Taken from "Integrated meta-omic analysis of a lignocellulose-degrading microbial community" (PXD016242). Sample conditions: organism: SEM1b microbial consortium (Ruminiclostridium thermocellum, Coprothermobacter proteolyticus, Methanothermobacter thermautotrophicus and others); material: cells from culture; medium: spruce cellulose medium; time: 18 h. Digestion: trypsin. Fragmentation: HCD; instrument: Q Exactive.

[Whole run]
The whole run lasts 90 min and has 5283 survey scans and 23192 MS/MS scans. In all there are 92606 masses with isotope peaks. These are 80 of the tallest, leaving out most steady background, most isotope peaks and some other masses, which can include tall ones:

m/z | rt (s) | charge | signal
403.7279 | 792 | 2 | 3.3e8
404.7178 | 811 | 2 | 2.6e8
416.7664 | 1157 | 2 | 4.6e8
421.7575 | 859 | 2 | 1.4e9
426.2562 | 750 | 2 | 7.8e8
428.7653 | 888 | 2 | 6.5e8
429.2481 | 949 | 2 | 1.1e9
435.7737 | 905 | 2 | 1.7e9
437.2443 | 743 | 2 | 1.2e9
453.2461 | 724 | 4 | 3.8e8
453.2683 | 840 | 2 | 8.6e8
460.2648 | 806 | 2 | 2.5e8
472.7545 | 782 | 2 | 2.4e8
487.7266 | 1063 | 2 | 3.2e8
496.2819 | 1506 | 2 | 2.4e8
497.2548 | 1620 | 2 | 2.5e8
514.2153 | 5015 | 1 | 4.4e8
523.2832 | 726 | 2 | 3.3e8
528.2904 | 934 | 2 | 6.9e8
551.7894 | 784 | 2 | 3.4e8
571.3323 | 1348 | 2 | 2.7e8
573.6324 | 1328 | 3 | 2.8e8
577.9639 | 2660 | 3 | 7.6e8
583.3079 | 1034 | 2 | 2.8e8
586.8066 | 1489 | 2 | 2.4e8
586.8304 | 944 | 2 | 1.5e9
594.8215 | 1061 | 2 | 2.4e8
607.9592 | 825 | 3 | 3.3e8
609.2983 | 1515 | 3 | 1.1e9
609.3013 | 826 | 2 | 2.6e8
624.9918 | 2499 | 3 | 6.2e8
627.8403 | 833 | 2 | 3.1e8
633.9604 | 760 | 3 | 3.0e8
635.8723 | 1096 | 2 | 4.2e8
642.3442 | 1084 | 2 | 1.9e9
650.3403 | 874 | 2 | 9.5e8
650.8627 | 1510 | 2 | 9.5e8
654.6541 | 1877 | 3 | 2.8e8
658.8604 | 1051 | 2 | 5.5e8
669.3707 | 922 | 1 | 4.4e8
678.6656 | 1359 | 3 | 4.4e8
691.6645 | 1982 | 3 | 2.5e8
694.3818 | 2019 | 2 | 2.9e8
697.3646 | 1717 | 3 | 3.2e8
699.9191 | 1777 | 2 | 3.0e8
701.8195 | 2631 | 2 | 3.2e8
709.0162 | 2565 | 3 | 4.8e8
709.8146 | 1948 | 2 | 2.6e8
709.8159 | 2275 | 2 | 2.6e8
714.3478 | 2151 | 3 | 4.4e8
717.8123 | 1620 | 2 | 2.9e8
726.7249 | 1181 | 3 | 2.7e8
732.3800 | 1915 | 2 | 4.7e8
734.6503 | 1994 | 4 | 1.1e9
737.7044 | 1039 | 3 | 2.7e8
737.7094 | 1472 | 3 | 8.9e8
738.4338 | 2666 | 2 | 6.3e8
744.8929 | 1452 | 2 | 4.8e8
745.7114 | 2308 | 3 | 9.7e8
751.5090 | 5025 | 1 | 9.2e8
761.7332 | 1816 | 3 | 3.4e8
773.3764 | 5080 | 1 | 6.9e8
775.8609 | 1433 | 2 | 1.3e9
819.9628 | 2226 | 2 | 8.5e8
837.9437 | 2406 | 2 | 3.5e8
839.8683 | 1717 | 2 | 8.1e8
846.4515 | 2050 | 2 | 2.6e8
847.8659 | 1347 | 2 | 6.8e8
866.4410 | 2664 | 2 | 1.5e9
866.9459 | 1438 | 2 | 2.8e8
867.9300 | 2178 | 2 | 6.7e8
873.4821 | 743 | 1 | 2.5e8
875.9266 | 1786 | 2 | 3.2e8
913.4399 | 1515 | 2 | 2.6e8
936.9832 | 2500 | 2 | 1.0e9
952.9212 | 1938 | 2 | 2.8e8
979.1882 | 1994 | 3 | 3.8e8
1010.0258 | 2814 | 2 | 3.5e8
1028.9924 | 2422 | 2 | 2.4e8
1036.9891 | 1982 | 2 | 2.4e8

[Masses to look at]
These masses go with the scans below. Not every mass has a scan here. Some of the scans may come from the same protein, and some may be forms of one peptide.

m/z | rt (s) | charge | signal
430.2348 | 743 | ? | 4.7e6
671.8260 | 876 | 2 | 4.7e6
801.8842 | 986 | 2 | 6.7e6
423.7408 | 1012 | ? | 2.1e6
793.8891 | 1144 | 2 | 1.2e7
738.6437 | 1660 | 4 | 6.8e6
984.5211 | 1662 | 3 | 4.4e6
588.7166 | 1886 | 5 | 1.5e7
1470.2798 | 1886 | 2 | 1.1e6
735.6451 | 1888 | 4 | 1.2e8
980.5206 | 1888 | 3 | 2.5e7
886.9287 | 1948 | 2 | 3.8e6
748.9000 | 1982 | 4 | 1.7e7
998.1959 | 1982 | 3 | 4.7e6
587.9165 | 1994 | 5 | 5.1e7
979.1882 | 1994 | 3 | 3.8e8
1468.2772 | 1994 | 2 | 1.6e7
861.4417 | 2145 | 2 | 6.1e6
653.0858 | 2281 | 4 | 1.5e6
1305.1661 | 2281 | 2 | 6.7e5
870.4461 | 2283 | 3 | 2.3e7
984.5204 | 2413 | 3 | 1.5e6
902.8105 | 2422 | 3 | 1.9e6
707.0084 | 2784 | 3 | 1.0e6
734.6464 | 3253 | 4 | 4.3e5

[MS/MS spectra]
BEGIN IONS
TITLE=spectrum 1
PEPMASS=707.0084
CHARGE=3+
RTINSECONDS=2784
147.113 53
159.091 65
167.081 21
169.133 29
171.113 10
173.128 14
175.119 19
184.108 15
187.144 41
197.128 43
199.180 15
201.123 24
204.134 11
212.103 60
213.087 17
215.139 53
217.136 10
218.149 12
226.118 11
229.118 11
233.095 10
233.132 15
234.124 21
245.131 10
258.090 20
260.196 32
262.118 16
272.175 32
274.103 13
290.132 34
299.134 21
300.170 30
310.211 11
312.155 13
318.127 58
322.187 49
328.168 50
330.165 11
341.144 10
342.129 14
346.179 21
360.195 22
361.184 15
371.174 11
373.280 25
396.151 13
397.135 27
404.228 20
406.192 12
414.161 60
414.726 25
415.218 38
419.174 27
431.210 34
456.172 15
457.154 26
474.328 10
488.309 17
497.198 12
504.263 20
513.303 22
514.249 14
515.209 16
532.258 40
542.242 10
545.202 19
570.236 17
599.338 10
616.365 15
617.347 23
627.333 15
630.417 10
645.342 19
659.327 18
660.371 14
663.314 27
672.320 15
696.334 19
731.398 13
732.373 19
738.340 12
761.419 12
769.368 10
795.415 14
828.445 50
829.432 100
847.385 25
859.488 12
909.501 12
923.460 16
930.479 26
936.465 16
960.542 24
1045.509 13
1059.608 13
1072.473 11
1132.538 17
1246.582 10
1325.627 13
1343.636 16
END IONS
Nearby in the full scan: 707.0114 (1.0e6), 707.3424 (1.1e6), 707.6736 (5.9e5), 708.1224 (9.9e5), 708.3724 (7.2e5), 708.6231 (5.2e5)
Assigned peaks:
- y(7)+, 829.43
- immonium W, 159.09
- int. PNSD, 414.16
- b(2)+, 215.14
- y(1)+, 147.11
- b(3)-H2O+, 328.17
- b(2)-H2O+, 197.13
- y(3)++, 187.14
- b(4)+, 532.26
- y(7)++, 415.22
- int. MWI, 431.21
- y(2)+, 260.20
- y(5)-H2O++, 300.17
- int. TMW, 419.17
- y(12)-H2O++, 663.31
- y(8)+, 930.48
- int. PDQ[+0.9840]D, 457.15
- y(3)+, 373.28
- y(5)+, 617.35
- b(3)+, 346.18
- int. PNS, 299.13
- a(4)+, 504.26
- b(5)+, 645.34
- y(6)+, 732.37
- int. PDQ[+0.9840]DL, 570.24
- y(4)+, 488.31
- y(10)+, 1132.54
- y(12)+, 1343.64
- int. PNSDT, 515.21
- y(12)++, 672.32
- b(5)-H2O+, 627.33
- int. PDQ[+0.9840], 342.13
- b(4)-H2O+, 514.25
- y(9)+, 1045.51
- y(12)-H2O+, 1325.63
- y(5)-H2O+, 599.34
- y(11)+, 1246.58
Sequence: LTMWIMPNSDTPDQ[+0.9840]DLLK
Assignment confidence: 90%
Protein: Extracellular solute-binding protein family 1 (Cthe_1020, A3DE73, Acetivibrio thermocellus)

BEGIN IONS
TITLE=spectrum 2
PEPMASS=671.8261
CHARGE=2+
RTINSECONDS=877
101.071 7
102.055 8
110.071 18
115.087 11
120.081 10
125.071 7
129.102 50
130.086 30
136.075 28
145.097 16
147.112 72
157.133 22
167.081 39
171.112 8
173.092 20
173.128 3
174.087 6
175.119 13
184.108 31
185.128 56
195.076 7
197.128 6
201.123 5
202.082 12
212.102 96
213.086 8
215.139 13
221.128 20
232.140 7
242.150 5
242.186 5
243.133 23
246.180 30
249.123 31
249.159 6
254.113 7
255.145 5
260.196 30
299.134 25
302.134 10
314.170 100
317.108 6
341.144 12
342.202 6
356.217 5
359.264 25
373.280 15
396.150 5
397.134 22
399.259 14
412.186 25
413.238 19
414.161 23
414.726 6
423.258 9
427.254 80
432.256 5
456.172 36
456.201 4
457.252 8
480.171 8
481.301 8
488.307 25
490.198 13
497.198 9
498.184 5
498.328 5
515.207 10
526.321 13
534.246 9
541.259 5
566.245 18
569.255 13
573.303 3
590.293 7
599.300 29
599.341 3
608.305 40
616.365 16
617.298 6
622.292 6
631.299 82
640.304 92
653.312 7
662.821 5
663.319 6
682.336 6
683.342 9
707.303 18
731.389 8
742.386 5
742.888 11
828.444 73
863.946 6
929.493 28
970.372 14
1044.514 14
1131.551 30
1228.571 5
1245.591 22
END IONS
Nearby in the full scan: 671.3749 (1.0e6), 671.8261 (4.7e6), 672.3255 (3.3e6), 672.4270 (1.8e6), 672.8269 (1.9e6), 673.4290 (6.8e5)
Relative to scan 1, this peptide measures about 776.37 Da lighter. Recurring here: scan 1's y(1)+, y(2)+, y(3)+ and y(4)+.
Assigned peaks:
- b(2)+, 212.10
- y(7)+, 828.44
- y(1)+, 147.11
- y(1)-H2O+, 129.10
- int. PDQD, 456.17
- a(2)+, 184.11
- y(1)-NH3+, 130.09
- y(2)+, 260.20
- y(10)+, 1131.55
- y(8)+, 929.49
- b(3)+, 299.13
- y(4)+, 488.31
- b(4)+, 414.16
- y(11)+, 1245.59
- b(4)-NH3+, 397.13
- y(5)+, 616.37
- y(3)+, 373.28
- y(9)+, 1044.51
- b(9)+, 970.37
- int. PDQDL, 569.26
- int. PDQ, 341.14
- b(5)+, 515.21
- b(5)-H2O+, 497.20
- y(6)+, 731.39
- b(2)-NH3+, 195.08
- immonium Q, 101.07
- parent-NH3++, 663.32
- int. NSD, 317.11
- int. PDQDLL, 682.34
- int. DLL, 342.20
- y(7)++, 414.73
- b(5)-NH3+, 498.18
- y(2)-H2O+, 242.19
- parent-H2O++, 662.82
- y(11)-NH3+, 1228.57
- b(4)-H2O+, 396.15
- y(5)-NH3+, 599.34
Sequence: PNSDTPDQDLLK
Assignment confidence: 99%
Protein: Extracellular solute-binding protein family 1 (Cthe_1020, A3DE73, Acetivibrio thermocellus)

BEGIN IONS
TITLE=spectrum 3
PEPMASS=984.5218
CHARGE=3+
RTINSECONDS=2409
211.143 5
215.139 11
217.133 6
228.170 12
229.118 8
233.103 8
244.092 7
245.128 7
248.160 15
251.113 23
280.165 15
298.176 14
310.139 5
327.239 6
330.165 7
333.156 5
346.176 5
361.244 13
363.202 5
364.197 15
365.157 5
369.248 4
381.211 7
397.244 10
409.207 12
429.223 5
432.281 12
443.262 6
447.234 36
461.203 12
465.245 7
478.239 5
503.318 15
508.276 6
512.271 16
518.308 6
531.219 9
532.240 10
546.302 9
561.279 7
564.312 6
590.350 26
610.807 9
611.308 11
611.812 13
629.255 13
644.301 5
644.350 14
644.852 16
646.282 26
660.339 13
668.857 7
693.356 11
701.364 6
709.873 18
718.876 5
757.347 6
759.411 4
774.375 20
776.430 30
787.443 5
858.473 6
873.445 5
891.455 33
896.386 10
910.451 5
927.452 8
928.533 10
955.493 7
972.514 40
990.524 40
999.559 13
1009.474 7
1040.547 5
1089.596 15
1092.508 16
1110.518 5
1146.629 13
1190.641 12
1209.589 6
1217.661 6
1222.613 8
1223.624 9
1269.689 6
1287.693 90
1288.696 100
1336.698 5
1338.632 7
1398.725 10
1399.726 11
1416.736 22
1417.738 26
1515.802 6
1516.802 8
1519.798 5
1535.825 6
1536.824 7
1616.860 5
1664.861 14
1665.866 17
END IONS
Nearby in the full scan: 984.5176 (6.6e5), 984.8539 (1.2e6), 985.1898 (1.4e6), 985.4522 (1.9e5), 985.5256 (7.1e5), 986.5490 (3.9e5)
Assigned peaks:
- y(12)+ 13C, 1288.70
- y(12)+, 1287.69
- b(9)+, 972.51
- y(9)+, 990.52
- y(8)+, 891.46
- y(7)+, 776.43
- y(26)-H2O++, 1417.74
- y(6)+, 590.35
- int. PFTDAN, 646.28
- int. PH[+15.9949], 251.11
- y(13)+, 1416.74
- b(13)-H2O++, 709.87
- b(15)+ 13C, 1665.87
- y(12)++ 13C, 644.85
- int. PTVVD, 512.27
- y(2)+, 248.16
- y(5)+, 503.32
- y(10)+, 1089.60
- int. PTV-H2O, 280.17
- int. PH[+15.9949]I, 364.20
- int. PTV, 298.18
- b(15)+, 1664.86
- y(12)++, 644.35
- b(11)++, 611.81
- y(3)+, 361.24
- y(4)+, 432.28
- int. PFTD, 461.20
- int. VK, 228.17
- y(11)+, 1190.64
- int. IT, 215.14
- int. PH[+15.9949]ITVE, 693.36
- y(13)-H2O+ 13C, 1399.73
- y(13)-H2O+, 1398.73
- int. PTVV, 397.24
- int. PFTDA, 532.24
- b(11)+ 13C, 1223.62
- int. VE, 229.12
- b(11)+, 1222.61
- y(14)+ 13C, 1516.80
- int. PF, 245.13
- int. PH[+15.9949]IT, 465.25
- b(14)+ 13C, 1536.82
- int. TVE, 330.17
- b(9)-NH3+, 955.49
- y(12)-H2O+, 1269.69
- b(3)+, 327.24
- y(14)+, 1515.80
- int. PH[+15.9949]ITV, 564.31
- b(14)+, 1535.83
- int. PF-CO, 217.13
- b(8)+, 858.47
- y(8)-H2O+, 873.45
- int. PFT, 346.18
- b(13)++, 718.88
- int. NPH[+15.9949]I, 478.24
- int. NPH[+15.9949], 365.16
- y(15)+, 1616.86
Sequence: VVKPFTDANPH[+15.9949]ITVEPTVVDWSAALTK
Assignment confidence: 45%
Other candidates: VVKPFTDANP[+15.9949]HITVEPTVVDWSAALTK 30%; something else 25%
Protein: Extracellular solute-binding protein family 1 (Cthe_1020, A3DE73, Acetivibrio thermocellus), if the peptide is right

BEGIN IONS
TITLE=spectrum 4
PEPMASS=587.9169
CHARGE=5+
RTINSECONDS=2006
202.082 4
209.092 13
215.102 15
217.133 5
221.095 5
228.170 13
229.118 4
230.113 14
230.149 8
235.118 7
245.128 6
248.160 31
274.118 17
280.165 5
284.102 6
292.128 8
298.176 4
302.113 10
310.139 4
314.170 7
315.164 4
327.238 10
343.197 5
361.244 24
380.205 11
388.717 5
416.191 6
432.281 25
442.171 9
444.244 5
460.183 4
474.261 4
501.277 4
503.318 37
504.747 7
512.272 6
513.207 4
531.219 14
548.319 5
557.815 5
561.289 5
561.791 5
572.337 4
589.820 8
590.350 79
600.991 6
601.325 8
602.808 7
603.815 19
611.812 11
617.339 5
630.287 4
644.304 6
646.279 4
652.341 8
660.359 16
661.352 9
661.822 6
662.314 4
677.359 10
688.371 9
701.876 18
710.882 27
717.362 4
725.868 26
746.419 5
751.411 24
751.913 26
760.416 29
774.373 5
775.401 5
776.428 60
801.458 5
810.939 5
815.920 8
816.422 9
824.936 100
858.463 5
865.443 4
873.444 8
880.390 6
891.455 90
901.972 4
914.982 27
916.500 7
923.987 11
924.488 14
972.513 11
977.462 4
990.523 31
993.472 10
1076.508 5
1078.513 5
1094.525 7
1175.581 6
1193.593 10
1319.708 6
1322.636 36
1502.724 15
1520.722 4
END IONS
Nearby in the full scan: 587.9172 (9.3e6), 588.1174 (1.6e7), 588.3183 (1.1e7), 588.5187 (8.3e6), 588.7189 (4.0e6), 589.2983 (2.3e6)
Assigned peaks:
- b(15)++, 824.94
- y(8)+, 891.46
- y(6)+, 590.35
- y(7)+, 776.43
- y(5)+, 503.32
- y(9)+, 990.52
- y(2)+, 248.16
- b(14)++, 760.42
- b(13)++, 710.88
- b(17)-H2O++, 914.98
- b(14)-H2O++ 13C, 751.91
- y(4)+, 432.28
- b(14)-H2O++, 751.41
- y(3)+, 361.24
- b(11)++, 603.82
- b(13)-H2O++, 701.88
- int. WS, 274.12
- b(12)++, 660.36
- int. VD, 215.10
- int. SAA, 230.11
- b(17)++ 13C, 924.49
- int. VK, 228.17
- y(7)-NH3++, 380.21
- b(9)+, 972.51
- b(17)++, 923.99
- int. DW, 302.11
- int. PHITVE, 677.36
- b(3)+, 327.24
- b(15)-NH3++, 816.42
- y(2)-H2O+, 230.15
- y(8)-H2O+, 873.44
- int. PH, 235.12
- int. VVD, 314.17
- b(12)+, 1319.71
- int. PF, 245.13
- int. PTVVD, 512.27
- int. WSAA, 416.19
- int. SAAL, 343.20
- int. PTV-H2O, 280.17
- y(7)++, 388.72
- int. PHITV, 548.32
- int. PF-CO, 217.13
- b(8)+, 858.46
- y(6)-H2O+, 572.34
- int. DWSA, 460.18
- int. VE, 229.12
- int. PFTDAN, 646.28
- int. PTV, 298.18
- b(13)+++, 474.26
Sequence: VVKPFTDANPHITVEPTVVDWSAALTK
Assignment confidence: 99%
Protein: Extracellular solute-binding protein family 1 (Cthe_1020, A3DE73, Acetivibrio thermocellus)

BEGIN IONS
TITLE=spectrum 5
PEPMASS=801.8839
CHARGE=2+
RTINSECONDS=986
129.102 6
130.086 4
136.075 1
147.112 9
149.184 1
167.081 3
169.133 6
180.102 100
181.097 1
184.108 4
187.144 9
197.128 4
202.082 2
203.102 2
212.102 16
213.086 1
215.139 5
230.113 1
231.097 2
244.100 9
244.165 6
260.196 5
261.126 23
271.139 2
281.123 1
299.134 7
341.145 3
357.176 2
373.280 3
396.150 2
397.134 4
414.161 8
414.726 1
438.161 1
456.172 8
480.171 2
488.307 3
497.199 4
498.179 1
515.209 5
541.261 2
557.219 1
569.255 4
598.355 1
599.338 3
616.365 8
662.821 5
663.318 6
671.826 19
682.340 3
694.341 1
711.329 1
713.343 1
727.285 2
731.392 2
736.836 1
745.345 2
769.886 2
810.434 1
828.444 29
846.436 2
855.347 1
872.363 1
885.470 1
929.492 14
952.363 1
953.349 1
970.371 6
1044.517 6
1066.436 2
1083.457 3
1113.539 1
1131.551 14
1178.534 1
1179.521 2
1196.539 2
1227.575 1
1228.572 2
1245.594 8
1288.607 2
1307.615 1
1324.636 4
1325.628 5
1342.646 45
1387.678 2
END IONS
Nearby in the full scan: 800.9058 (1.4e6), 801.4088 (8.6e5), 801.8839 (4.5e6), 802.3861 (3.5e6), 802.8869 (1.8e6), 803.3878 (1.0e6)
Relative to scan 2, the neutral mass is about 260.12 Da heavier. Recurring here: that scan's y(5)+, y(6)+, y(7)+, y(7)++, y(8)+, y(9)+, y(10)+ and y(11)+.
Assigned peaks:
- y(12)+, 1342.65
- y(7)+, 828.44
- b(2)+, 261.13
- y(12)++, 671.83
- int. PN, 212.10
- y(10)+, 1131.55
- y(8)+, 929.49
- y(1)+, 147.11
- y(5)+, 616.37
- y(11)+, 1245.59
- int. PNSD, 414.16
- int. PDQD, 456.17
- int. PNS, 299.13
- y(9)+, 1044.52
- y(12)-NH3++, 663.32
- b(9)-NH3+, 970.37
- y(1)-H2O+, 129.10
- y(12)-NH3+, 1325.63
- int. PNSDT, 515.21
- y(12)-H2O++, 662.82
- y(2)+, 260.20
- b(2)-CH4SO+, 197.13
- int. PN-CO, 184.11
- y(1)-NH3+, 130.09
- int. PDQDL, 569.26
- y(12)-H2O+, 1324.64
- y(3)+, 373.28
- int. PDQ, 341.15
- y(4)+, 488.31
- int. PDQDLL, 682.34
- y(5)-NH3+, 599.34
- y(13)++, 745.35
- y(11)-NH3+, 1228.57
- parent-CH4SO++, 769.89
- y(6)+, 731.39
- int. NS, 202.08
- int. QDL, 357.18
- y(10)-H2O+, 1113.54
- y(7)-H2O+, 810.43
- b(8)-NH3+, 855.35
- y(13)-CH4SO++, 713.34
- int. PD, 213.09
- int. PNS-H2O, 281.12
- y(7)++, 414.73
- b(7)-CH4SO+, 711.33
- y(13)-NH3++, 736.84
- y(5)-H2O+, 598.36
- y(11)-H2O+, 1227.58
Sequence: IM[+15.9949]PNSDTPDQDLLK
Assignment confidence: 99%
Protein: Extracellular solute-binding protein family 1 (Cthe_1020, A3DE73, Acetivibrio thermocellus)

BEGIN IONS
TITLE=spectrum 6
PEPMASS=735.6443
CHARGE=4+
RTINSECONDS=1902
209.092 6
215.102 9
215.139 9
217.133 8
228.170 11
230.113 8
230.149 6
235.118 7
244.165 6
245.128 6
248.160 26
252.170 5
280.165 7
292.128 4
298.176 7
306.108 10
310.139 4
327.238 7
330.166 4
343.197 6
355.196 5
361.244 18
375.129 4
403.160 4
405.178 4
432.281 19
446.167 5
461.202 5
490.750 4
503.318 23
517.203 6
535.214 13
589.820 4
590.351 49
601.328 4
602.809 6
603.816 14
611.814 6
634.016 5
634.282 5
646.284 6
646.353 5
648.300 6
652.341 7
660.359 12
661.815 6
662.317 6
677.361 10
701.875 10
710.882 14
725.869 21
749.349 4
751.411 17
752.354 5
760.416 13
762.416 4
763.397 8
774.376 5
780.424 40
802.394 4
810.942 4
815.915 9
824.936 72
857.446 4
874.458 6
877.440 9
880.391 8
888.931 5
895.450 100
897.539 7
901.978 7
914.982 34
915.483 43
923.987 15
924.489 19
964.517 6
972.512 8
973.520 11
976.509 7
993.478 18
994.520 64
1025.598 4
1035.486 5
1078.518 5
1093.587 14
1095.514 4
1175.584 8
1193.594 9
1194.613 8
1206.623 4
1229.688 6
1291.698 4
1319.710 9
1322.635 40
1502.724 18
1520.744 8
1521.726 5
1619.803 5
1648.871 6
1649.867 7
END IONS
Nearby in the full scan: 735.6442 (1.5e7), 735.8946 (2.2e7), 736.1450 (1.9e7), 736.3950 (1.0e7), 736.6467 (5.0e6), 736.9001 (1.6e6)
Relative to scan 4, this peptide measures about 4.00 Da heavier. Shared peaks include that scan's b(14)++, b(15)++, b(17)++, y(2)+, y(3)+, y(4)+, y(5)+ and y(6)+. Shifted by that mass: that scan's y(7)+ to 780.42, y(8)+ to 895.45, y(9)+ to 994.52.
Assigned peaks:
- y(8)+, 895.45
- b(15)++, 824.94
- y(9)+, 994.52
- y(6)+, 590.35
- b(17)-H2O++ 13C, 915.48
- y(7)+, 780.42
- b(17)-H2O++, 914.98
- y(2)+, 248.16
- y(5)+, 503.32
- y(4)+, 432.28
- b(17)++ 13C, 924.49
- y(3)+, 361.24
- b(14)-H2O++, 751.41
- b(17)++, 923.99
- b(11)++, 603.82
- b(13)++, 710.88
- y(10)+, 1093.59
- b(14)++, 760.42
- b(12)++, 660.36
- int. VK, 228.17
- b(18)++, 973.52
- int. PHITVE, 677.36
- int. DW[+3.9949], 306.11
- b(13)-H2O++, 701.88
- int. VD, 215.10
- int. IT, 215.14
- y(8)-H2O+, 877.44
- b(12)+, 1319.71
- int. PF-CO, 217.13
- int. SAA, 230.11
- y(7)-NH3+, 763.40
- b(9)+, 972.51
- y(9)-H2O+, 976.51
- b(3)+, 327.24
- int. PTV, 298.18
- int. PH, 235.12
- int. PTV-H2O, 280.17
- b(15)+ 13C, 1649.87
- b(18)-H2O++, 964.52
- y(2)-H2O+, 230.15
- int. PFTDAN, 646.28
- int. SAAL, 343.20
- b(15)+, 1648.87
- int. PF, 245.13
- int. PFTD, 461.20
- y(12)++, 646.35
- int. TVE, 330.17
- y(7)-H2O+, 762.42
- int. VDW[+3.9949], 405.18
- b(11)+, 1206.62
- y(12)+, 1291.70
Sequence: VVKPFTDANPHITVEPTVVDW[+3.9949]SAALTK
Assignment confidence: 90%
Protein: Extracellular solute-binding protein family 1 (Cthe_1020, A3DE73, Acetivibrio thermocellus)

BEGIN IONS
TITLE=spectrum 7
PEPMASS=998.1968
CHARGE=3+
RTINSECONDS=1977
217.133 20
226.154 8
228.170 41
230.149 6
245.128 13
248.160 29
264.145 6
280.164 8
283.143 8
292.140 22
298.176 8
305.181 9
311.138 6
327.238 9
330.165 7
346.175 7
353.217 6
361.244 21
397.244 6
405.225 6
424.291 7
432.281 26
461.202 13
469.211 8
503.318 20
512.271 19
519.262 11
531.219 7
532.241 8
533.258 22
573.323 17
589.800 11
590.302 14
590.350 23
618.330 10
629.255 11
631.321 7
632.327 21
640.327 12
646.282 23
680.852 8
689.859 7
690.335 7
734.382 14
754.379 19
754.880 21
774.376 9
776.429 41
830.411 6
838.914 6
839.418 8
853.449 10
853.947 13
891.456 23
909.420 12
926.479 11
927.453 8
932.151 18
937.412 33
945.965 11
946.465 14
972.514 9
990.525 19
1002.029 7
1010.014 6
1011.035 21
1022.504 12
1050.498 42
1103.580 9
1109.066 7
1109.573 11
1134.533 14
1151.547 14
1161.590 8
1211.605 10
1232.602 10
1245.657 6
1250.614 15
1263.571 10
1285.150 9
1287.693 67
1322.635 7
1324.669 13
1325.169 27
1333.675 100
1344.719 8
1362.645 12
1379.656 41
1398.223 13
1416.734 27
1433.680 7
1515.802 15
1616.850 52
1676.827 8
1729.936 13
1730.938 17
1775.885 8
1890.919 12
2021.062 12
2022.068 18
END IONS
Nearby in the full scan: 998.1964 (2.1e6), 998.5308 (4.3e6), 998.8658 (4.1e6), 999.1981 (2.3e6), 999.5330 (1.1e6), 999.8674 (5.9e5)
Relative to scan 4, this peptide measures about 57.02 Da heavier. The peaks in common include that scan's y(2)+, y(3)+, y(4)+, y(5)+, y(6)+, y(7)+, y(8)+ and y(9)+. Shifted by that mass, divided by the ion's charge: scan 4's b(11)++ to 632.33, b(15)++ to 853.45.
Assigned peaks:
- y(24)++, 1333.68
- y(12)+, 1287.69
- y(15)+, 1616.85
- int. VK, 228.17
- y(7)+, 776.43
- y(2)+, 248.16
- y(24)-NH3++, 1325.17
- y(13)+, 1416.73
- y(4)+, 432.28
- int. PFTDAN, 646.28
- y(8)+, 891.46
- y(6)+, 590.35
- int. PH[+57.0215], 292.14
- y(3)+, 361.24
- b(11)++, 632.33
- y(18)++, 1011.04
- y(5)+, 503.32
- int. PF-CO, 217.13
- int. PTVVD, 512.27
- y(9)+, 990.53
- y(18)+ 13C, 2022.07
- y(25)+++, 932.15
- y(16)+ 13C, 1730.94
- y(6)-NH3+, 573.32
- y(14)+, 1515.80
- int. PH[+57.0215]ITVE, 734.38
- y(16)+, 1729.94
- int. PFTD, 461.20
- int. PF, 245.13
- y(24)-H2O++, 1324.67
- b(15)++ 13C, 853.95
- y(18)+, 2021.06
- int. NPH[+57.0215]I, 519.26
- y(22)++, 1211.61
- b(15)++, 853.45
- y(23)++, 1285.15
- b(9)+, 972.51
- y(20)++, 1103.58
- b(3)+, 327.24
- int. PTV-H2O, 280.16
- int. PTV, 298.18
- int. PFTDA, 532.24
- int. KP, 226.15
- int. PFT, 346.18
- int. TVE, 330.17
- b(4)+, 424.29
- b(18)++, 1002.03
- y(2)-H2O+, 230.15
- int. PH[+57.0215]-CO, 264.15
- int. PTVV, 397.24
- int. PH[+57.0215]I, 405.23
Sequence: VVKPFTDANPH[+57.0215]ITVEPTVVDWSAALTK
Assignment confidence: 70%
Other candidates: something else 30%
Protein: Extracellular solute-binding protein family 1 (Cthe_1020, A3DE73, Acetivibrio thermocellus), if the peptide is right

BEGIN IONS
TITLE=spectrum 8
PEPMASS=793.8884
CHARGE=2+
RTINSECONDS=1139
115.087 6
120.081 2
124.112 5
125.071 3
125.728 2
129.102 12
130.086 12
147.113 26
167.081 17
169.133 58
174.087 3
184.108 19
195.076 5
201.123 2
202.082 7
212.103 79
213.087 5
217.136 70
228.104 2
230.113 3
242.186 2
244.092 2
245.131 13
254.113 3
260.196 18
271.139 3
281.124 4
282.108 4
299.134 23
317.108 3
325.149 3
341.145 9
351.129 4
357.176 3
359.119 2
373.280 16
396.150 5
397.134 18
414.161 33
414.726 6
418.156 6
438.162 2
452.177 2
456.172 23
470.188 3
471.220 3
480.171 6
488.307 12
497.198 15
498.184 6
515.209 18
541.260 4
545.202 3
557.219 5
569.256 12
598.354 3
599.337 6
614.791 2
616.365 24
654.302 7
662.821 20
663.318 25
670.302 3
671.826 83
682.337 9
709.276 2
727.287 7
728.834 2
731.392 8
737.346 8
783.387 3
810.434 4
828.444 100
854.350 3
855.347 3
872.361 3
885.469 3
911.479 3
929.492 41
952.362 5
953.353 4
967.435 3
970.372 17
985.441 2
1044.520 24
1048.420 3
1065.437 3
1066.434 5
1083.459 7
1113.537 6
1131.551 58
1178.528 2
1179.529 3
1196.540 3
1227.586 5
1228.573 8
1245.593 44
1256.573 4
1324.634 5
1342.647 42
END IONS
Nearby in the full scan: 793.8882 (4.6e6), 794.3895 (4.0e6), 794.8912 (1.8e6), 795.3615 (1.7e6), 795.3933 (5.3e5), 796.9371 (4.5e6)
Compared with scan 5, this peptide measures about 15.99 Da lighter. Shared peaks include scan 5's y(7)+, y(7)++, y(8)+, y(9)+, y(10)+, y(11)+, y(12)+ and y(12)++. Shifted by that mass, divided by the ion's charge: scan 5's b(2)+ to 245.13, y(13)++ to 737.35.
Assigned peaks:
- y(7)+, 828.44
- y(12)++, 671.83
- int. PN, 212.10
- a(2)+, 217.14
- y(10)+, 1131.55
- y(11)+, 1245.59
- y(12)+, 1342.65
- y(8)+, 929.49
- int. PNSD, 414.16
- y(1)+, 147.11
- y(12)-NH3++, 663.32
- y(5)+, 616.37
- y(9)+, 1044.52
- int. PDQD, 456.17
- int. PNS, 299.13
- y(12)-H2O++, 662.82
- int. PN-CO, 184.11
- y(2)+, 260.20
- int. PNSDT, 515.21
- y(3)+, 373.28
- b(2)+, 245.13
- y(4)+, 488.31
- y(1)-H2O+, 129.10
- y(1)-NH3+, 130.09
- int. PDQDL, 569.26
- int. PDQDLL, 682.34
- int. PDQ, 341.15
- y(13)++, 737.35
- y(11)-NH3+, 1228.57
- y(6)+, 731.39
- int. NS, 202.08
- y(10)-H2O+, 1113.54
- y(7)++, 414.73
- y(5)-NH3+, 599.34
- int. NSDT, 418.16
- y(12)-H2O+, 1324.63
- y(11)-H2O+, 1227.59
- int. PD, 213.09
- int. PNS-H2O, 281.12
- y(7)-H2O+, 810.43
- int. QDL, 357.18
- y(8)-H2O+, 911.48
- int. NSD, 317.11
- int. NS-CO, 174.09
- y(5)-H2O+, 598.35
- y(13)-NH3++, 728.83
- y(11)-NH3++, 614.79
- int. DQ, 244.09
- y(2)-H2O+, 242.19
- int. DQD, 359.12
Sequence: IMPNSDTPDQDLLK
Assignment confidence: 99%
Protein: Extracellular solute-binding protein family 1 (Cthe_1020, A3DE73, Acetivibrio thermocellus)

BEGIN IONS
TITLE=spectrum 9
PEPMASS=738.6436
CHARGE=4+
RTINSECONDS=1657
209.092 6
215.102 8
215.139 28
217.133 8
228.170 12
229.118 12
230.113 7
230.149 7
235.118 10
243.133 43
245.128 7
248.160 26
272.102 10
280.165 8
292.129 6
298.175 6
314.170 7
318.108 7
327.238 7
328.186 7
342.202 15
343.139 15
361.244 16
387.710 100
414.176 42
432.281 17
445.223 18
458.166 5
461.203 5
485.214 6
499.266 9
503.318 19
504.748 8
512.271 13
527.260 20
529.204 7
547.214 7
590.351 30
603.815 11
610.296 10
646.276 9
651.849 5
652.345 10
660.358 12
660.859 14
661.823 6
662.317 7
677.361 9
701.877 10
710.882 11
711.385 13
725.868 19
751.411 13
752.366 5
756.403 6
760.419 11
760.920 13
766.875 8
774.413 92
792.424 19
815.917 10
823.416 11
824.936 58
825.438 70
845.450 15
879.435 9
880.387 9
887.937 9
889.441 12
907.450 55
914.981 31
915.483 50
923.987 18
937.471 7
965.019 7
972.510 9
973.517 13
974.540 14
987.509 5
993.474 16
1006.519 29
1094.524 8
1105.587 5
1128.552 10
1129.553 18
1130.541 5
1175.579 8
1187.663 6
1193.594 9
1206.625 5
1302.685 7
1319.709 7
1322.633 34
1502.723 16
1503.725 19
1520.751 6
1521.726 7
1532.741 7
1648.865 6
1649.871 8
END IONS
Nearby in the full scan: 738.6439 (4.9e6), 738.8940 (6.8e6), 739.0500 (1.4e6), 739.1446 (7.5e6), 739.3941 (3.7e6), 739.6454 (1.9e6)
Against scan 4, this peptide measures about 16.00 Da heavier. The peaks in common include that scan's b(14)++, b(15)++, b(17)++, y(2)+, y(3)+, y(4)+, y(5)+ and y(6)+. Moved by the same mass: that scan's y(7)+ to 792.42, y(8)+ to 907.45, y(9)+ to 1006.52.
Assigned peaks:
- y(7)-H2O++, 387.71
- y(7)-H2O+, 774.41
- b(15)++ 13C, 825.44
- b(15)++, 824.94
- y(8)+, 907.45
- b(17)-H2O++ 13C, 915.48
- b(17)-H2O++, 914.98
- y(6)+, 590.35
- y(9)+, 1006.52
- int. IT, 215.14
- y(2)+, 248.16
- y(5)+, 503.32
- y(7)+, 792.42
- b(17)++, 923.99
- y(8)-H2O++, 445.22
- y(4)+, 432.28
- y(3)+, 361.24
- b(12)++ 13C, 660.86
- b(14)-H2O++, 751.41
- b(14)++ 13C, 760.92
- b(13)++ 13C, 711.39
- int. PTVVD, 512.27
- b(18)++, 973.52
- b(12)++, 660.36
- int. VK, 228.17
- y(8)-H2O+, 889.44
- int. VE, 229.12
- b(13)++, 710.88
- b(11)++, 603.82
- b(14)++, 760.42
- y(12)++, 652.35
- int. PH, 235.12
- b(13)-H2O++, 701.88
- int. PHITVE, 677.36
- b(9)+, 972.51
- int. PF-CO, 217.13
- int. VD, 215.10
- int. PTV-H2O, 280.17
- b(15)+ 13C, 1649.87
- b(12)+, 1319.71
- int. SAA, 230.11
- b(3)+, 327.24
- int. PF, 245.13
- int. VVD, 314.17
- y(2)-H2O+, 230.15
- b(12)-NH3+, 1302.69
- int. DW[+15.9949], 318.11
- b(15)+, 1648.87
- int. PTV, 298.18
- y(10)+, 1105.59
- int. PFTD, 461.20
- b(11)+, 1206.63
- b(12)-NH3++, 651.85
Sequence: VVKPFTDANPHITVEPTVVDW[+15.9949]SAALTK
Assignment confidence: 90%
Protein: Extracellular solute-binding protein family 1 (Cthe_1020, A3DE73, Acetivibrio thermocellus)

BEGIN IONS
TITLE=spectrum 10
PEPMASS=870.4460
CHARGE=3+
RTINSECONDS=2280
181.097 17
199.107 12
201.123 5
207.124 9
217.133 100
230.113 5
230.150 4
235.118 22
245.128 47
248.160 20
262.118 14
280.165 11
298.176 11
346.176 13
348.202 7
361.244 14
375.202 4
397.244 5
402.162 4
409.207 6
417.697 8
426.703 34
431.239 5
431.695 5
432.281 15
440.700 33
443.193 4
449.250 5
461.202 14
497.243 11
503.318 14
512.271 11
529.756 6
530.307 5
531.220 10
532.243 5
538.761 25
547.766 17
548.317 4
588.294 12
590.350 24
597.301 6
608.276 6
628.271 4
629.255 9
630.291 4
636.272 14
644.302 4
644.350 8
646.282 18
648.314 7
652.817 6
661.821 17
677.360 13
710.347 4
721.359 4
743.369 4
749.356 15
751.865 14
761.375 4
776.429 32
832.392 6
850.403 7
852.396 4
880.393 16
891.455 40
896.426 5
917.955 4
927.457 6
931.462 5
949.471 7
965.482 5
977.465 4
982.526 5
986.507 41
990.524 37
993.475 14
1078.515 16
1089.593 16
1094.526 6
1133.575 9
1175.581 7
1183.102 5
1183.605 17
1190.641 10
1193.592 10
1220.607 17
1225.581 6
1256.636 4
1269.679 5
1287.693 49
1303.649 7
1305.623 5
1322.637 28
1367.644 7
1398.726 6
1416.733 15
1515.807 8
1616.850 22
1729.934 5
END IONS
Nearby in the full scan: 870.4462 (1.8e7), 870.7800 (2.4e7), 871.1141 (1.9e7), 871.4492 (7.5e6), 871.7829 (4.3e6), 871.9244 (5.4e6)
Relative to scan 4, this peptide measures about 326.23 Da lighter. Shared peaks include that scan's y(2)+, y(3)+, y(4)+, y(5)+, y(6)+, y(7)+, y(8)+ and y(9)+. Moved by the same mass, divided by the ion's charge: scan 4's b(8)+ to 532.24 (b(5)+ here), b(9)+ to 646.28 (b(6)+ here), b(11)++ to 440.70 (b(8)++ here), b(12)+ to 993.48 (b(9)+ here), b(12)++ to 497.24 (b(9)++ here).
Assigned peaks:
- a(2)+, 217.13
- y(12)+, 1287.69
- b(2)+, 245.13
- y(8)+, 891.46
- y(9)+, 990.52
- b(8)++, 440.70
- y(7)+, 776.43
- b(12)+, 1322.64
- b(10)-H2O++, 538.76
- y(6)+, 590.35
- y(15)+, 1616.85
- int. PH, 235.12
- y(2)+, 248.16
- b(6)+, 646.28
- b(10)++, 547.77
- b(12)++, 661.82
- int. PT-H2O, 181.10
- b(8)+, 880.39
- y(10)+, 1089.59
- y(13)+, 1416.73
- y(4)+, 432.28
- b(14)-H2O++, 751.87
- b(9)+, 993.48
- y(3)+, 361.24
- y(5)+, 503.32
- b(4)+, 461.20
- b(3)+, 346.18
- int. PHITVE, 677.36
- b(11)-H2O++, 588.29
- int. PT, 199.11
- int. PTV-H2O, 280.17
- b(9)++, 497.24
- int. PTVVD, 512.27
- int. PTV, 298.18
- b(11)+, 1193.59
- y(11)+, 1190.64
- int. PH-CO, 207.12
- b(6)-NH3+, 629.26
- y(12)++, 644.35
- y(14)+, 1515.81
- b(11)-H2O+, 1175.58
- int. PHI, 348.20
- b(11)++, 597.30
- b(10)+, 1094.53
- b(12)-H2O++, 652.82
- y(13)-H2O+, 1398.73
- int. TV, 201.12
- y(22)++, 1183.10
- b(8)-H2O++, 431.70
- int. PTVV, 397.24
- y(16)+, 1729.93
- y(18)++, 982.53
- int. PHIT, 449.25
- a(9)+, 965.48
- int. SAA, 230.11
- b(5)+, 532.24
- y(12)-H2O+, 1269.68
- int. PHITV, 548.32
- int. TDAN, 402.16
- b(13)++, 710.35
- y(23)++, 1256.64
- b(4)-H2O+, 443.19
- b(6)-H2O+, 628.27
- y(2)-H2O+, 230.15
- a(8)+, 852.40
Sequence: PFTDANPHITVEPTVVDWSAALTK
Assignment confidence: 99%
Protein: Extracellular solute-binding protein family 1 (Cthe_1020, A3DE73, Acetivibrio thermocellus)

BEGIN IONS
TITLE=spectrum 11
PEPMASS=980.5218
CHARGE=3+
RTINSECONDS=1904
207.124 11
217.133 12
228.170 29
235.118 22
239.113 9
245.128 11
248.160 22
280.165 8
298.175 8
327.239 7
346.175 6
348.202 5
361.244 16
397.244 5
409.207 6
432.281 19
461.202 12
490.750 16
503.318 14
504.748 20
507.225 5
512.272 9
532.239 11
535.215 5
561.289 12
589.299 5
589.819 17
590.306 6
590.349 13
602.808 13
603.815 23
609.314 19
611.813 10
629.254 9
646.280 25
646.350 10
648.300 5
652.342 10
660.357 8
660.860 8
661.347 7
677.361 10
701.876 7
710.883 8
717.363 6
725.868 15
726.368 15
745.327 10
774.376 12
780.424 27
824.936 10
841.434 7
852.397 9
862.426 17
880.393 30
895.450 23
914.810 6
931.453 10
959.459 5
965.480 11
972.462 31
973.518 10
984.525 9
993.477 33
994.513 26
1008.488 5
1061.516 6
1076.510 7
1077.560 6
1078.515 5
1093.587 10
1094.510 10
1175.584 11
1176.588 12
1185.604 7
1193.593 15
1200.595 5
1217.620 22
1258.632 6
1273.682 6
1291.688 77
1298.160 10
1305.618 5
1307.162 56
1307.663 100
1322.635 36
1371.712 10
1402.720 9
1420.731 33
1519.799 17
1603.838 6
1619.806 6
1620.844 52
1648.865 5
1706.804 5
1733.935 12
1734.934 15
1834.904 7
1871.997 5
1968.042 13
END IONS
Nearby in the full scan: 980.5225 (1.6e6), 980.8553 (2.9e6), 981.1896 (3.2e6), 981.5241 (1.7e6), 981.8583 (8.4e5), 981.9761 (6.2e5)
The same neutral mass as scan 6, in a different charge state and at about the same time. The peaks in common include scan 6's y(5)+, y(6)+, y(7)+, y(8)+, y(9)+, y(10)+, y(12)+ and y(12)++.
Assigned peaks:
- y(24)++ 13C, 1307.66
- y(12)+, 1291.69
- y(24)++, 1307.16
- y(15)+, 1620.84
- int. VK, 228.17
- y(7)+, 780.42
- y(9)+, 994.51
- int. PFTDAN, 646.28
- y(8)+, 895.45
- b(11)++, 603.82
- y(2)+, 248.16
- int. PH, 235.12
- y(4)+, 432.28
- y(3)+, 361.24
- y(16)+ 13C, 1734.93
- y(5)+, 503.32
- y(18)+, 1968.04
- y(6)+, 590.35
- int. PF-CO, 217.13
- y(16)+, 1733.94
- int. PFTD, 461.20
- y(22)-NH3++, 1176.59
- int. PH-CO, 207.12
- int. PF, 245.13
- int. PFTDA, 532.24
- b(18)++, 973.52
- b(15)++, 824.94
- int. PHITVE, 677.36
- y(10)+, 1093.59
- y(12)++, 646.35
- y(24)-H2O++, 1298.16
- int. PTVVD, 512.27
- y(18)++, 984.53
- int. PTV, 298.18
- b(13)++, 710.88
- int. PTV-H2O, 280.17
- b(12)++ 13C, 660.86
- b(12)++, 660.36
- b(3)+, 327.24
- b(13)-H2O++, 701.88
- int. PFT, 346.18
- y(12)-H2O+, 1273.68
- y(23)++, 1258.63
- int. PTVV, 397.24
- int. PHI, 348.20
- b(15)+, 1648.87
Sequence: VVKPFTDANPHITVEPTVVDW[+3.9949]SAALTK
Assignment confidence: 90%
Protein: Extracellular solute-binding protein family 1 (Cthe_1020, A3DE73, Acetivibrio thermocellus)

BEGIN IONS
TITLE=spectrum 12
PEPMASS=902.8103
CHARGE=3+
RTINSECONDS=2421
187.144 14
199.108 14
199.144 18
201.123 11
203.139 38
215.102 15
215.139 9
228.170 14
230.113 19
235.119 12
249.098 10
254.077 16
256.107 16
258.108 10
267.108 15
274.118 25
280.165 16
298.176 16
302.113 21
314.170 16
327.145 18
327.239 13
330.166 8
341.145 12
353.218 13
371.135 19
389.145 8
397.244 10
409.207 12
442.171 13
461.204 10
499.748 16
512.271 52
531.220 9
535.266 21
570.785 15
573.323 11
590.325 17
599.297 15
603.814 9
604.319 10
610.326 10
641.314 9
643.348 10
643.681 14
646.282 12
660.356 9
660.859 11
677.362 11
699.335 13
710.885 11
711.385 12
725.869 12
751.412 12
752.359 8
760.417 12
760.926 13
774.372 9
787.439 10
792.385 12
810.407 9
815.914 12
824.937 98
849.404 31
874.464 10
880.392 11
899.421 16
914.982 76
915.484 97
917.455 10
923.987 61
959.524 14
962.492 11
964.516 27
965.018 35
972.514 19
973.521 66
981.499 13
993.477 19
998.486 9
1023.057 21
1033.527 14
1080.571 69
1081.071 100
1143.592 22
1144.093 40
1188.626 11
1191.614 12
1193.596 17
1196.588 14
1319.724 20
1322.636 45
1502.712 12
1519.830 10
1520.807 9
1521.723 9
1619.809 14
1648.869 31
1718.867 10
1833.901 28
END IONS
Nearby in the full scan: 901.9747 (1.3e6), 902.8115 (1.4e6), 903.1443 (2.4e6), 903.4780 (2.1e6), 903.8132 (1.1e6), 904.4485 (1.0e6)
Compared with scan 4, this peptide measures about 229.14 Da lighter. The peaks in common include scan 4's b(3)+, b(9)+, b(11)++, b(12)++, b(13)++, b(14)++, b(15)++ and b(17)++. Moved by the same mass: scan 4's y(4)+ to 203.14 (y(2)+ here).
Assigned peaks:
- b(20)++ 13C, 1081.07
- b(15)++, 824.94
- b(17)-NH3++, 915.48
- b(17)-H2O++, 914.98
- b(20)++, 1080.57
- b(18)++, 973.52
- b(17)++, 923.99
- int. PTVVD, 512.27
- y(2)+, 203.14
- b(18)-H2O++ 13C, 965.02
- b(15)+, 1648.87
- b(18)-H2O++, 964.52
- b(19)++, 1023.06
- int. DWS-H2O, 371.14
- b(9)+, 972.51
- int. SAA, 230.11
- b(2)+, 199.14
- int. PTV, 298.18
- int. PTV-H2O, 280.17
- int. VVD, 314.17
- b(3)+, 327.24
- b(14)-H2O++, 751.41
- b(14)++, 760.42
- b(13)++ 13C, 711.39
- int. PFTDAN, 646.28
- b(12)++ 13C, 660.86
- b(11)-H2O+, 1188.63
- int. PHITVE, 677.36
- b(13)++, 710.89
- int. PTVV, 397.24
- b(14)+, 1519.83
- int. PFTD, 461.20
- b(11)++ 13C, 604.32
- b(7)+, 787.44
- b(12)++, 660.36
- b(11)++, 603.81
- int. DWS, 389.15
- int. TVE, 330.17
Sequence: VVKPFTDANPHITVEPTVVDWSAAL
Assignment confidence: 99%
Protein: Extracellular solute-binding protein family 1 (Cthe_1020, A3DE73, Acetivibrio thermocellus)

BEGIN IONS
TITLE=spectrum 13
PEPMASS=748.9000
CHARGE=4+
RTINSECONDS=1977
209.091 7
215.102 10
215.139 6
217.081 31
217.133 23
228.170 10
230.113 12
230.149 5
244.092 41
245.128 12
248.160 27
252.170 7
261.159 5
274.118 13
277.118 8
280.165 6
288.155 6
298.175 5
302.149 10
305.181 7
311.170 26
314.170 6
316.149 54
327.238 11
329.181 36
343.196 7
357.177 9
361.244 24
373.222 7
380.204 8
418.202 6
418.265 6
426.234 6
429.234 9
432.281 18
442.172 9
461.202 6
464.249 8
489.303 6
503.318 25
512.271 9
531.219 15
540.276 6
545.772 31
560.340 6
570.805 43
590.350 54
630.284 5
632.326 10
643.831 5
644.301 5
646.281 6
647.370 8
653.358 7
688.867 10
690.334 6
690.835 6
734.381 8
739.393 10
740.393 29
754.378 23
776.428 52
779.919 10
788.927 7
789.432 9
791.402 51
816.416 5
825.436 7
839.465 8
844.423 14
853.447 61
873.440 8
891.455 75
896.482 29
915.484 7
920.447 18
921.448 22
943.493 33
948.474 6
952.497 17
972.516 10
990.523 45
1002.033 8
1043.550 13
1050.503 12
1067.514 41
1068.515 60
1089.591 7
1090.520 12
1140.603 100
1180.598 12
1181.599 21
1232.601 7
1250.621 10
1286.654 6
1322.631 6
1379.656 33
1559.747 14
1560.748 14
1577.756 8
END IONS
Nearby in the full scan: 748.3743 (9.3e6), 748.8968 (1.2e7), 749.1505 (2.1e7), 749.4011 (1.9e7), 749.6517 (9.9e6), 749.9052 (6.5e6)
Assigned peaks:
- y(8)+, 891.46
- b(15)++, 853.45
- y(6)+, 590.35
- y(7)+, 776.43
- y(9)+, 990.52
- b(17)-H2O++, 943.49
- y(2)+, 248.16
- y(5)+, 503.32
- y(3)+, 361.24
- y(4)+, 432.28
- b(17)++, 952.50
- int. SAA, 230.11
- b(3)+, 327.24
- b(12)++, 688.87
- b(11)++, 632.33
- b(14)-H2O++, 779.92
- b(9)+, 972.52
- b(13)++, 739.39
- b(14)++ 13C, 789.43
- int. PTVVD, 512.27
- int. PH[+57.0215]ITVE, 734.38
- b(18)++, 1002.03
- y(7)-NH3++, 380.20
- y(8)-H2O+, 873.44
- int. SAAL, 343.20
- b(14)++, 788.93
- y(10)+, 1089.59
- int. KPF, 373.22
- int. VVD, 314.17
- int. PTV-H2O, 280.17
- int. PFTD, 461.20
- int. PFTDAN, 646.28
- int. PTV, 298.18
- y(2)-H2O+, 230.15
Sequence: VVKPFTDANPH[+57.0215]ITVEPTVVDWSAALTK
Assignment confidence: 35%
Other candidates: VVKPFTD[+57.0215]ANPHITVEPTVVDWSAALTK 20%; VVK[+57.0215]PFTDANPHITVEPTVVDWSAALTK 10%; something else 35%
Protein: Extracellular solute-binding protein family 1 (Cthe_1020, A3DE73, Acetivibrio thermocellus), if the peptide is right

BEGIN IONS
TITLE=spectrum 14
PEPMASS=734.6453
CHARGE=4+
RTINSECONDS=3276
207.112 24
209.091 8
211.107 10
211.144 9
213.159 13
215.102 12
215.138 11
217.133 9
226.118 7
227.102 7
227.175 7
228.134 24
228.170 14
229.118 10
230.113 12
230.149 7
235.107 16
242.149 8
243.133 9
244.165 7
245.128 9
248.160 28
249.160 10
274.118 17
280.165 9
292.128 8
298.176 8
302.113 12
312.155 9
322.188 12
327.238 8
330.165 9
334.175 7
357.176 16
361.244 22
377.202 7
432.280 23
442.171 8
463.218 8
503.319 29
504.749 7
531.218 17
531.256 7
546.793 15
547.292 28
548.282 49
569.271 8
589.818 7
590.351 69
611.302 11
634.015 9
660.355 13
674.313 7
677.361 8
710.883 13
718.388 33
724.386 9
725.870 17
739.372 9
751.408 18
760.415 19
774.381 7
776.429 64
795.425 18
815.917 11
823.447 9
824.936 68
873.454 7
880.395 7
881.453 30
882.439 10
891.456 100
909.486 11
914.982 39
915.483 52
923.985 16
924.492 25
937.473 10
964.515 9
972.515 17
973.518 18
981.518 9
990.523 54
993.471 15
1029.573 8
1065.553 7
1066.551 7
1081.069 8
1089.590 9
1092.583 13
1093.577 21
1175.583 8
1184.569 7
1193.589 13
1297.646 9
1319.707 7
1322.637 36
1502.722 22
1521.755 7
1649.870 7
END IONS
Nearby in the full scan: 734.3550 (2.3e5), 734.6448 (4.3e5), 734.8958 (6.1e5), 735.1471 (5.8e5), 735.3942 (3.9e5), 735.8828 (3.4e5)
Same neutral mass as scan 4, at another charge, but 21 min later. Shared peaks include that scan's y(2)+, y(3)+, y(4)+, y(5)+, y(6)+, y(7)+, y(8)+ and y(9)+.
Assigned peaks:
- y(8)+, 891.46
- y(6)+, 590.35
- b(15)++, 824.94
- y(7)+, 776.43
- y(9)+, 990.52
- b(17)-H2O++ 13C, 915.48
- b(17)-H2O++, 914.98
- y(5)+, 503.32
- y(2)+, 248.16
- b(17)++ 13C, 924.49
- y(4)+, 432.28
- y(3)+, 361.24
- b(14)++, 760.42
- b(18)++, 973.52
- b(14)-H2O++, 751.41
- int. WS, 274.12
- b(9)+, 972.52
- b(17)++, 923.99
- int. VK, 228.17
- b(12)++, 660.36
- b(13)++, 710.88
- int. VD, 215.10
- int. SAA, 230.11
- int. DW, 302.11
- int. IT, 215.14
- int. VE, 229.12
- int. VE-H2O, 211.11
- int. PF-CO, 217.13
- int. PF, 245.13
- int. PTV-H2O, 280.17
- int. TVE, 330.17
- int. TVE-H2O, 312.16
- b(18)-H2O++, 964.52
- y(10)+, 1089.59
- int. EP-H2O, 209.09
- b(3)+, 327.24
- int. PHITVE, 677.36
- int. PTV, 298.18
- y(2)-H2O+, 230.15
- y(20)-NH3++, 1066.55
- b(12)+, 1319.71
- int. EP, 227.10
Sequence: VVKPFTDANPHITVEPTVVDWSAALTK
Assignment confidence: 99%
Protein: Extracellular solute-binding protein family 1 (Cthe_1020, A3DE73, Acetivibrio thermocellus)

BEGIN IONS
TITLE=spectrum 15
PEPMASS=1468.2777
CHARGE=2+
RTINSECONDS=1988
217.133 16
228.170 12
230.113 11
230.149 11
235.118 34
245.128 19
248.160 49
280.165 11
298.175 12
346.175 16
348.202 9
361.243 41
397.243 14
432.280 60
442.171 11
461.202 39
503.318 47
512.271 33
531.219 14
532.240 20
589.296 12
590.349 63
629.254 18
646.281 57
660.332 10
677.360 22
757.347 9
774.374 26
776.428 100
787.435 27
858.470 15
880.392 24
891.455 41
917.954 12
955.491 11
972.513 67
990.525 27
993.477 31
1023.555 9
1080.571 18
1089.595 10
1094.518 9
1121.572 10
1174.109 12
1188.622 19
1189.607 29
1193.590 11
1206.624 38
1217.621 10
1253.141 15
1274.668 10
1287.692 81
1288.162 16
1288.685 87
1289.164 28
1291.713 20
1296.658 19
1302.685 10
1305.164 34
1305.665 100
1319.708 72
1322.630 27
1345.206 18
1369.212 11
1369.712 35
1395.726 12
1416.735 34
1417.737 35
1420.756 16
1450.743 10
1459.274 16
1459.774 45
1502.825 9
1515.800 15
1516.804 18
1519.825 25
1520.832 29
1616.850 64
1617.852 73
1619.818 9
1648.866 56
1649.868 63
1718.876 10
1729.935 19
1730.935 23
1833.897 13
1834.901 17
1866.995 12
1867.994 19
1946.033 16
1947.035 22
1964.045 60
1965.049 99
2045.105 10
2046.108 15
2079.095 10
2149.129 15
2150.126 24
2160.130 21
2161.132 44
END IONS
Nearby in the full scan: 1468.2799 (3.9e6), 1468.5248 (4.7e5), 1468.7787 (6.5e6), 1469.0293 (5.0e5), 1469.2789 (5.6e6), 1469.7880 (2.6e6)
Same neutral mass as scan 4, in a different charge state and at about the same time. Shared peaks include that scan's y(2)+, y(3)+, y(4)+, y(5)+, y(6)+, y(7)+, y(8)+ and y(9)+.
Assigned peaks:
- y(7)+, 776.43
- y(24)++ 13C, 1305.67
- y(18)+ 13C, 1965.05
- y(12)+ 13C, 1288.69
- y(12)+, 1287.69
- y(15)+ 13C, 1617.85
- b(12)+, 1319.71
- b(9)+, 972.51
- y(15)+, 1616.85
- b(15)+ 13C, 1649.87
- y(6)+, 590.35
- y(4)+, 432.28
- y(18)+, 1964.05
- int. PFTDAN, 646.28
- b(15)+, 1648.87
- y(2)+, 248.16
- y(5)+, 503.32
- parent-NH3++, 1459.77
- b(20)+ 13C, 2161.13
- y(8)+, 891.46
- y(3)+, 361.24
- int. PFTD, 461.20
- b(11)+, 1206.62
- y(13)+ 13C, 1417.74
- y(24)++, 1305.16
- y(13)+, 1416.74
- int. PH, 235.12
- int. PTVVD, 512.27
- b(14)+ 13C, 1520.83
- b(11)-NH3+, 1189.61
- y(9)+, 990.53
- b(7)+, 787.44
- b(14)+, 1519.83
- y(20)+ 13C, 2150.13
- y(16)+ 13C, 1730.94
- y(18)-NH3+, 1947.04
- int. PHITVE, 677.36
- b(20)+, 2160.13
- int. PFTDA, 532.24
- a(12)+, 1291.71
- y(24)-NH3++, 1296.66
- b(11)-H2O+, 1188.62
- int. PF, 245.13
- y(16)+, 1729.94
- y(17)+ 13C, 1867.99
- b(20)++, 1080.57
- y(14)+ 13C, 1516.80
- parent-H2O++, 1459.27
- b(24)++, 1288.16
- int. PF-CO, 217.13
- b(13)+, 1420.76
- b(18)+, 1946.03
- int. PFT, 346.18
- b(19)+ 13C, 2046.11
- y(20)+, 2149.13
- b(8)+, 858.47
- y(14)+, 1515.80
- int. PTVV, 397.24
- y(22)-H2O++, 1174.11
- y(17)+, 1867.00
- int. VK, 228.17
- int. PTV, 298.18
- int. SAA, 230.11
- int. PTV-H2O, 280.17
- y(2)-H2O+, 230.15
- b(9)-NH3+, 955.49
- y(25)++, 1369.21
- y(10)+, 1089.60
- b(12)-NH3+, 1302.69
- b(19)+, 2045.11
- int. PHI, 348.20
Sequence: VVKPFTDANPHITVEPTVVDWSAALTK
Assignment confidence: 99%
Protein: Extracellular solute-binding protein family 1 (Cthe_1020, A3DE73, Acetivibrio thermocellus)

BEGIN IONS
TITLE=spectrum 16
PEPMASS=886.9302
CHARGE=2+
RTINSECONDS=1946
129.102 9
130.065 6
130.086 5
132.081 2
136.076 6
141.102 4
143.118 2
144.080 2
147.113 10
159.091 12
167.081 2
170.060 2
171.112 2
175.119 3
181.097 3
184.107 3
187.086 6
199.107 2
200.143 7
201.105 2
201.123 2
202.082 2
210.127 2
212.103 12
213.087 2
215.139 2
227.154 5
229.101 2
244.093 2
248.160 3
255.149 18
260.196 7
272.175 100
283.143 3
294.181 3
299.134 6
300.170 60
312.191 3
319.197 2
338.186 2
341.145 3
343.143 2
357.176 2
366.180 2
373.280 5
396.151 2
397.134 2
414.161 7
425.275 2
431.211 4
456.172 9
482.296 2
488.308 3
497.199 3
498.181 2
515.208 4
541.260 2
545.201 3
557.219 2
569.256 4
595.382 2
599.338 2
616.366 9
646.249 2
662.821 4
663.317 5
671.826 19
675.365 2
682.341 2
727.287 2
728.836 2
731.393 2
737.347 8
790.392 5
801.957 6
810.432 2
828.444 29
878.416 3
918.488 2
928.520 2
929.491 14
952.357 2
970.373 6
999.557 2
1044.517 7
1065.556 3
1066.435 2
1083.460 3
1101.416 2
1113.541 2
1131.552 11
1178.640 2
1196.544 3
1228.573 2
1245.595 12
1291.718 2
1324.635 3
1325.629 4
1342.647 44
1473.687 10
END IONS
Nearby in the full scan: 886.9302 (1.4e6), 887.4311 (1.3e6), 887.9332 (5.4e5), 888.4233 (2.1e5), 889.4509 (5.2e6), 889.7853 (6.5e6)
Against scan 8, the neutral mass is about 186.08 Da heavier. Shared peaks include that scan's y(7)+, y(8)+, y(9)+, y(10)+, y(11)+, y(12)+, y(12)++ and y(13)++. Shifted by that mass: that scan's b(2)+ to 431.21 (b(3)+ here).
Assigned peaks:
- a(2)+, 272.18
- b(2)+, 300.17
- y(12)+, 1342.65
- y(7)+, 828.44
- y(12)++, 671.83
- y(8)+, 929.49
- immonium W, 159.09
- y(11)+, 1245.60
- int. PN, 212.10
- y(10)+, 1131.55
- y(1)+, 147.11
- y(13)+, 1473.69
- int. PDQD, 456.17
- y(5)+, 616.37
- y(1)-H2O+, 129.10
- y(13)++, 737.35
- y(9)+, 1044.52
- int. PNSD, 414.16
- y(2)+, 260.20
- int. PNS, 299.13
- y(12)-NH3++, 663.32
- y(3)+, 373.28
- y(1)-NH3+, 130.09
- y(12)-NH3+, 1325.63
- int. PNSDT, 515.21
- y(12)-H2O++, 662.82
- int. PDQDL, 569.26
- b(3)+, 431.21
- int. PDQ, 341.15
- y(12)-H2O+, 1324.64
- y(4)+, 488.31
- int. TP-H2O, 181.10
- int. PN-CO, 184.11
- parent-NH3++, 878.42
- int. TP, 199.11
- y(13)-NH3++, 728.84
- int. MPN, 343.14
- int. TP-CO, 171.11
- y(5)-NH3+, 599.34
- int. NS, 202.08
- int. PDQDLL, 682.34
- y(6)+, 731.39
- int. DQ, 244.09
- y(7)-H2O+, 810.43
- int. QDL, 357.18
- y(10)-H2O+, 1113.54
- int. MP-CO, 201.11
- int. MP, 229.10
- int. PD, 213.09
- y(11)-NH3+, 1228.57
Sequence: WIMPNSDTPDQDLLK
Assignment confidence: 99%
Protein: Extracellular solute-binding protein family 1 (Cthe_1020, A3DE73, Acetivibrio thermocellus)

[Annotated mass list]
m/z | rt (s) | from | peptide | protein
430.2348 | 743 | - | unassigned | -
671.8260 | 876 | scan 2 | PNSDTPDQDLLK | Extracellular solute-binding protein family 1 (A3DE73)
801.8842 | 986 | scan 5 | IM[+15.9949]PNSDTPDQDLLK | Extracellular solute-binding protein family 1 (A3DE73)
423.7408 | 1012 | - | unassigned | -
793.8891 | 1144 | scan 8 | IMPNSDTPDQDLLK | Extracellular solute-binding protein family 1 (A3DE73)
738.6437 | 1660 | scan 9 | VVKPFTDANPHITVEPTVVDW[+15.9949]SAALTK | Extracellular solute-binding protein family 1 (A3DE73)
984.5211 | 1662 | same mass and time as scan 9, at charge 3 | VVKPFTDANPHITVEPTVVDW[+15.9949]SAALTK | Extracellular solute-binding protein family 1 (A3DE73)
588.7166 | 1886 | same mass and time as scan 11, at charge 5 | VVKPFTDANPHITVEPTVVDW[+3.9949]SAALTK | Extracellular solute-binding protein family 1 (A3DE73)
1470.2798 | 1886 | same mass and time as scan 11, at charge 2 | VVKPFTDANPHITVEPTVVDW[+3.9949]SAALTK | Extracellular solute-binding protein family 1 (A3DE73)
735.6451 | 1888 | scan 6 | VVKPFTDANPHITVEPTVVDW[+3.9949]SAALTK | Extracellular solute-binding protein family 1 (A3DE73)
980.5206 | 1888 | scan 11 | VVKPFTDANPHITVEPTVVDW[+3.9949]SAALTK | Extracellular solute-binding protein family 1 (A3DE73)
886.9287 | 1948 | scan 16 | WIMPNSDTPDQDLLK | Extracellular solute-binding protein family 1 (A3DE73)
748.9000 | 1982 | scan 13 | VVKPFTDANPH[+57.0215]ITVEPTVVDWSAALTK (only a guess) | Extracellular solute-binding protein family 1 (A3DE73), if the peptide is right
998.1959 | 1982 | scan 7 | VVKPFTDANPH[+57.0215]ITVEPTVVDWSAALTK (uncertain) | Extracellular solute-binding protein family 1 (A3DE73), if the peptide is right
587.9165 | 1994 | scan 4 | VVKPFTDANPHITVEPTVVDWSAALTK | Extracellular solute-binding protein family 1 (A3DE73)
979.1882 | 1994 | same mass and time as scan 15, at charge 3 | VVKPFTDANPHITVEPTVVDWSAALTK | Extracellular solute-binding protein family 1 (A3DE73)
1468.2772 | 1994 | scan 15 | VVKPFTDANPHITVEPTVVDWSAALTK | Extracellular solute-binding protein family 1 (A3DE73)
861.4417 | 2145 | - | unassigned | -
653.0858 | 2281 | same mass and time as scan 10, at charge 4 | PFTDANPHITVEPTVVDWSAALTK | Extracellular solute-binding protein family 1 (A3DE73)
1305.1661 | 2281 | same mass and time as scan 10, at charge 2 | PFTDANPHITVEPTVVDWSAALTK | Extracellular solute-binding protein family 1 (A3DE73)
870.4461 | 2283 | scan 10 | PFTDANPHITVEPTVVDWSAALTK | Extracellular solute-binding protein family 1 (A3DE73)
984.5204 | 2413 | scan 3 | VVKPFTDANPH[+15.9949]ITVEPTVVDWSAALTK (only a guess) | Extracellular solute-binding protein family 1 (A3DE73), if the peptide is right
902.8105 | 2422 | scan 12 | VVKPFTDANPHITVEPTVVDWSAAL | Extracellular solute-binding protein family 1 (A3DE73)
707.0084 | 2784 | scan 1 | LTMWIMPNSDTPDQ[+0.9840]DLLK | Extracellular solute-binding protein family 1 (A3DE73)
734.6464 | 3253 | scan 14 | VVKPFTDANPHITVEPTVVDWSAALTK | Extracellular solute-binding protein family 1 (A3DE73)

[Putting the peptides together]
- Scans 1, 2, 4, 5, 6, 8, 9, 10, 11, 12, 14, 15 and 16: 7 peptides of Extracellular solute-binding protein family 1 (Cthe_1020, A3DE73, Acetivibrio thermocellus). These scans cover residues 52-96 of its 459 residues. Scans 3, 7 and 13 may belong here too.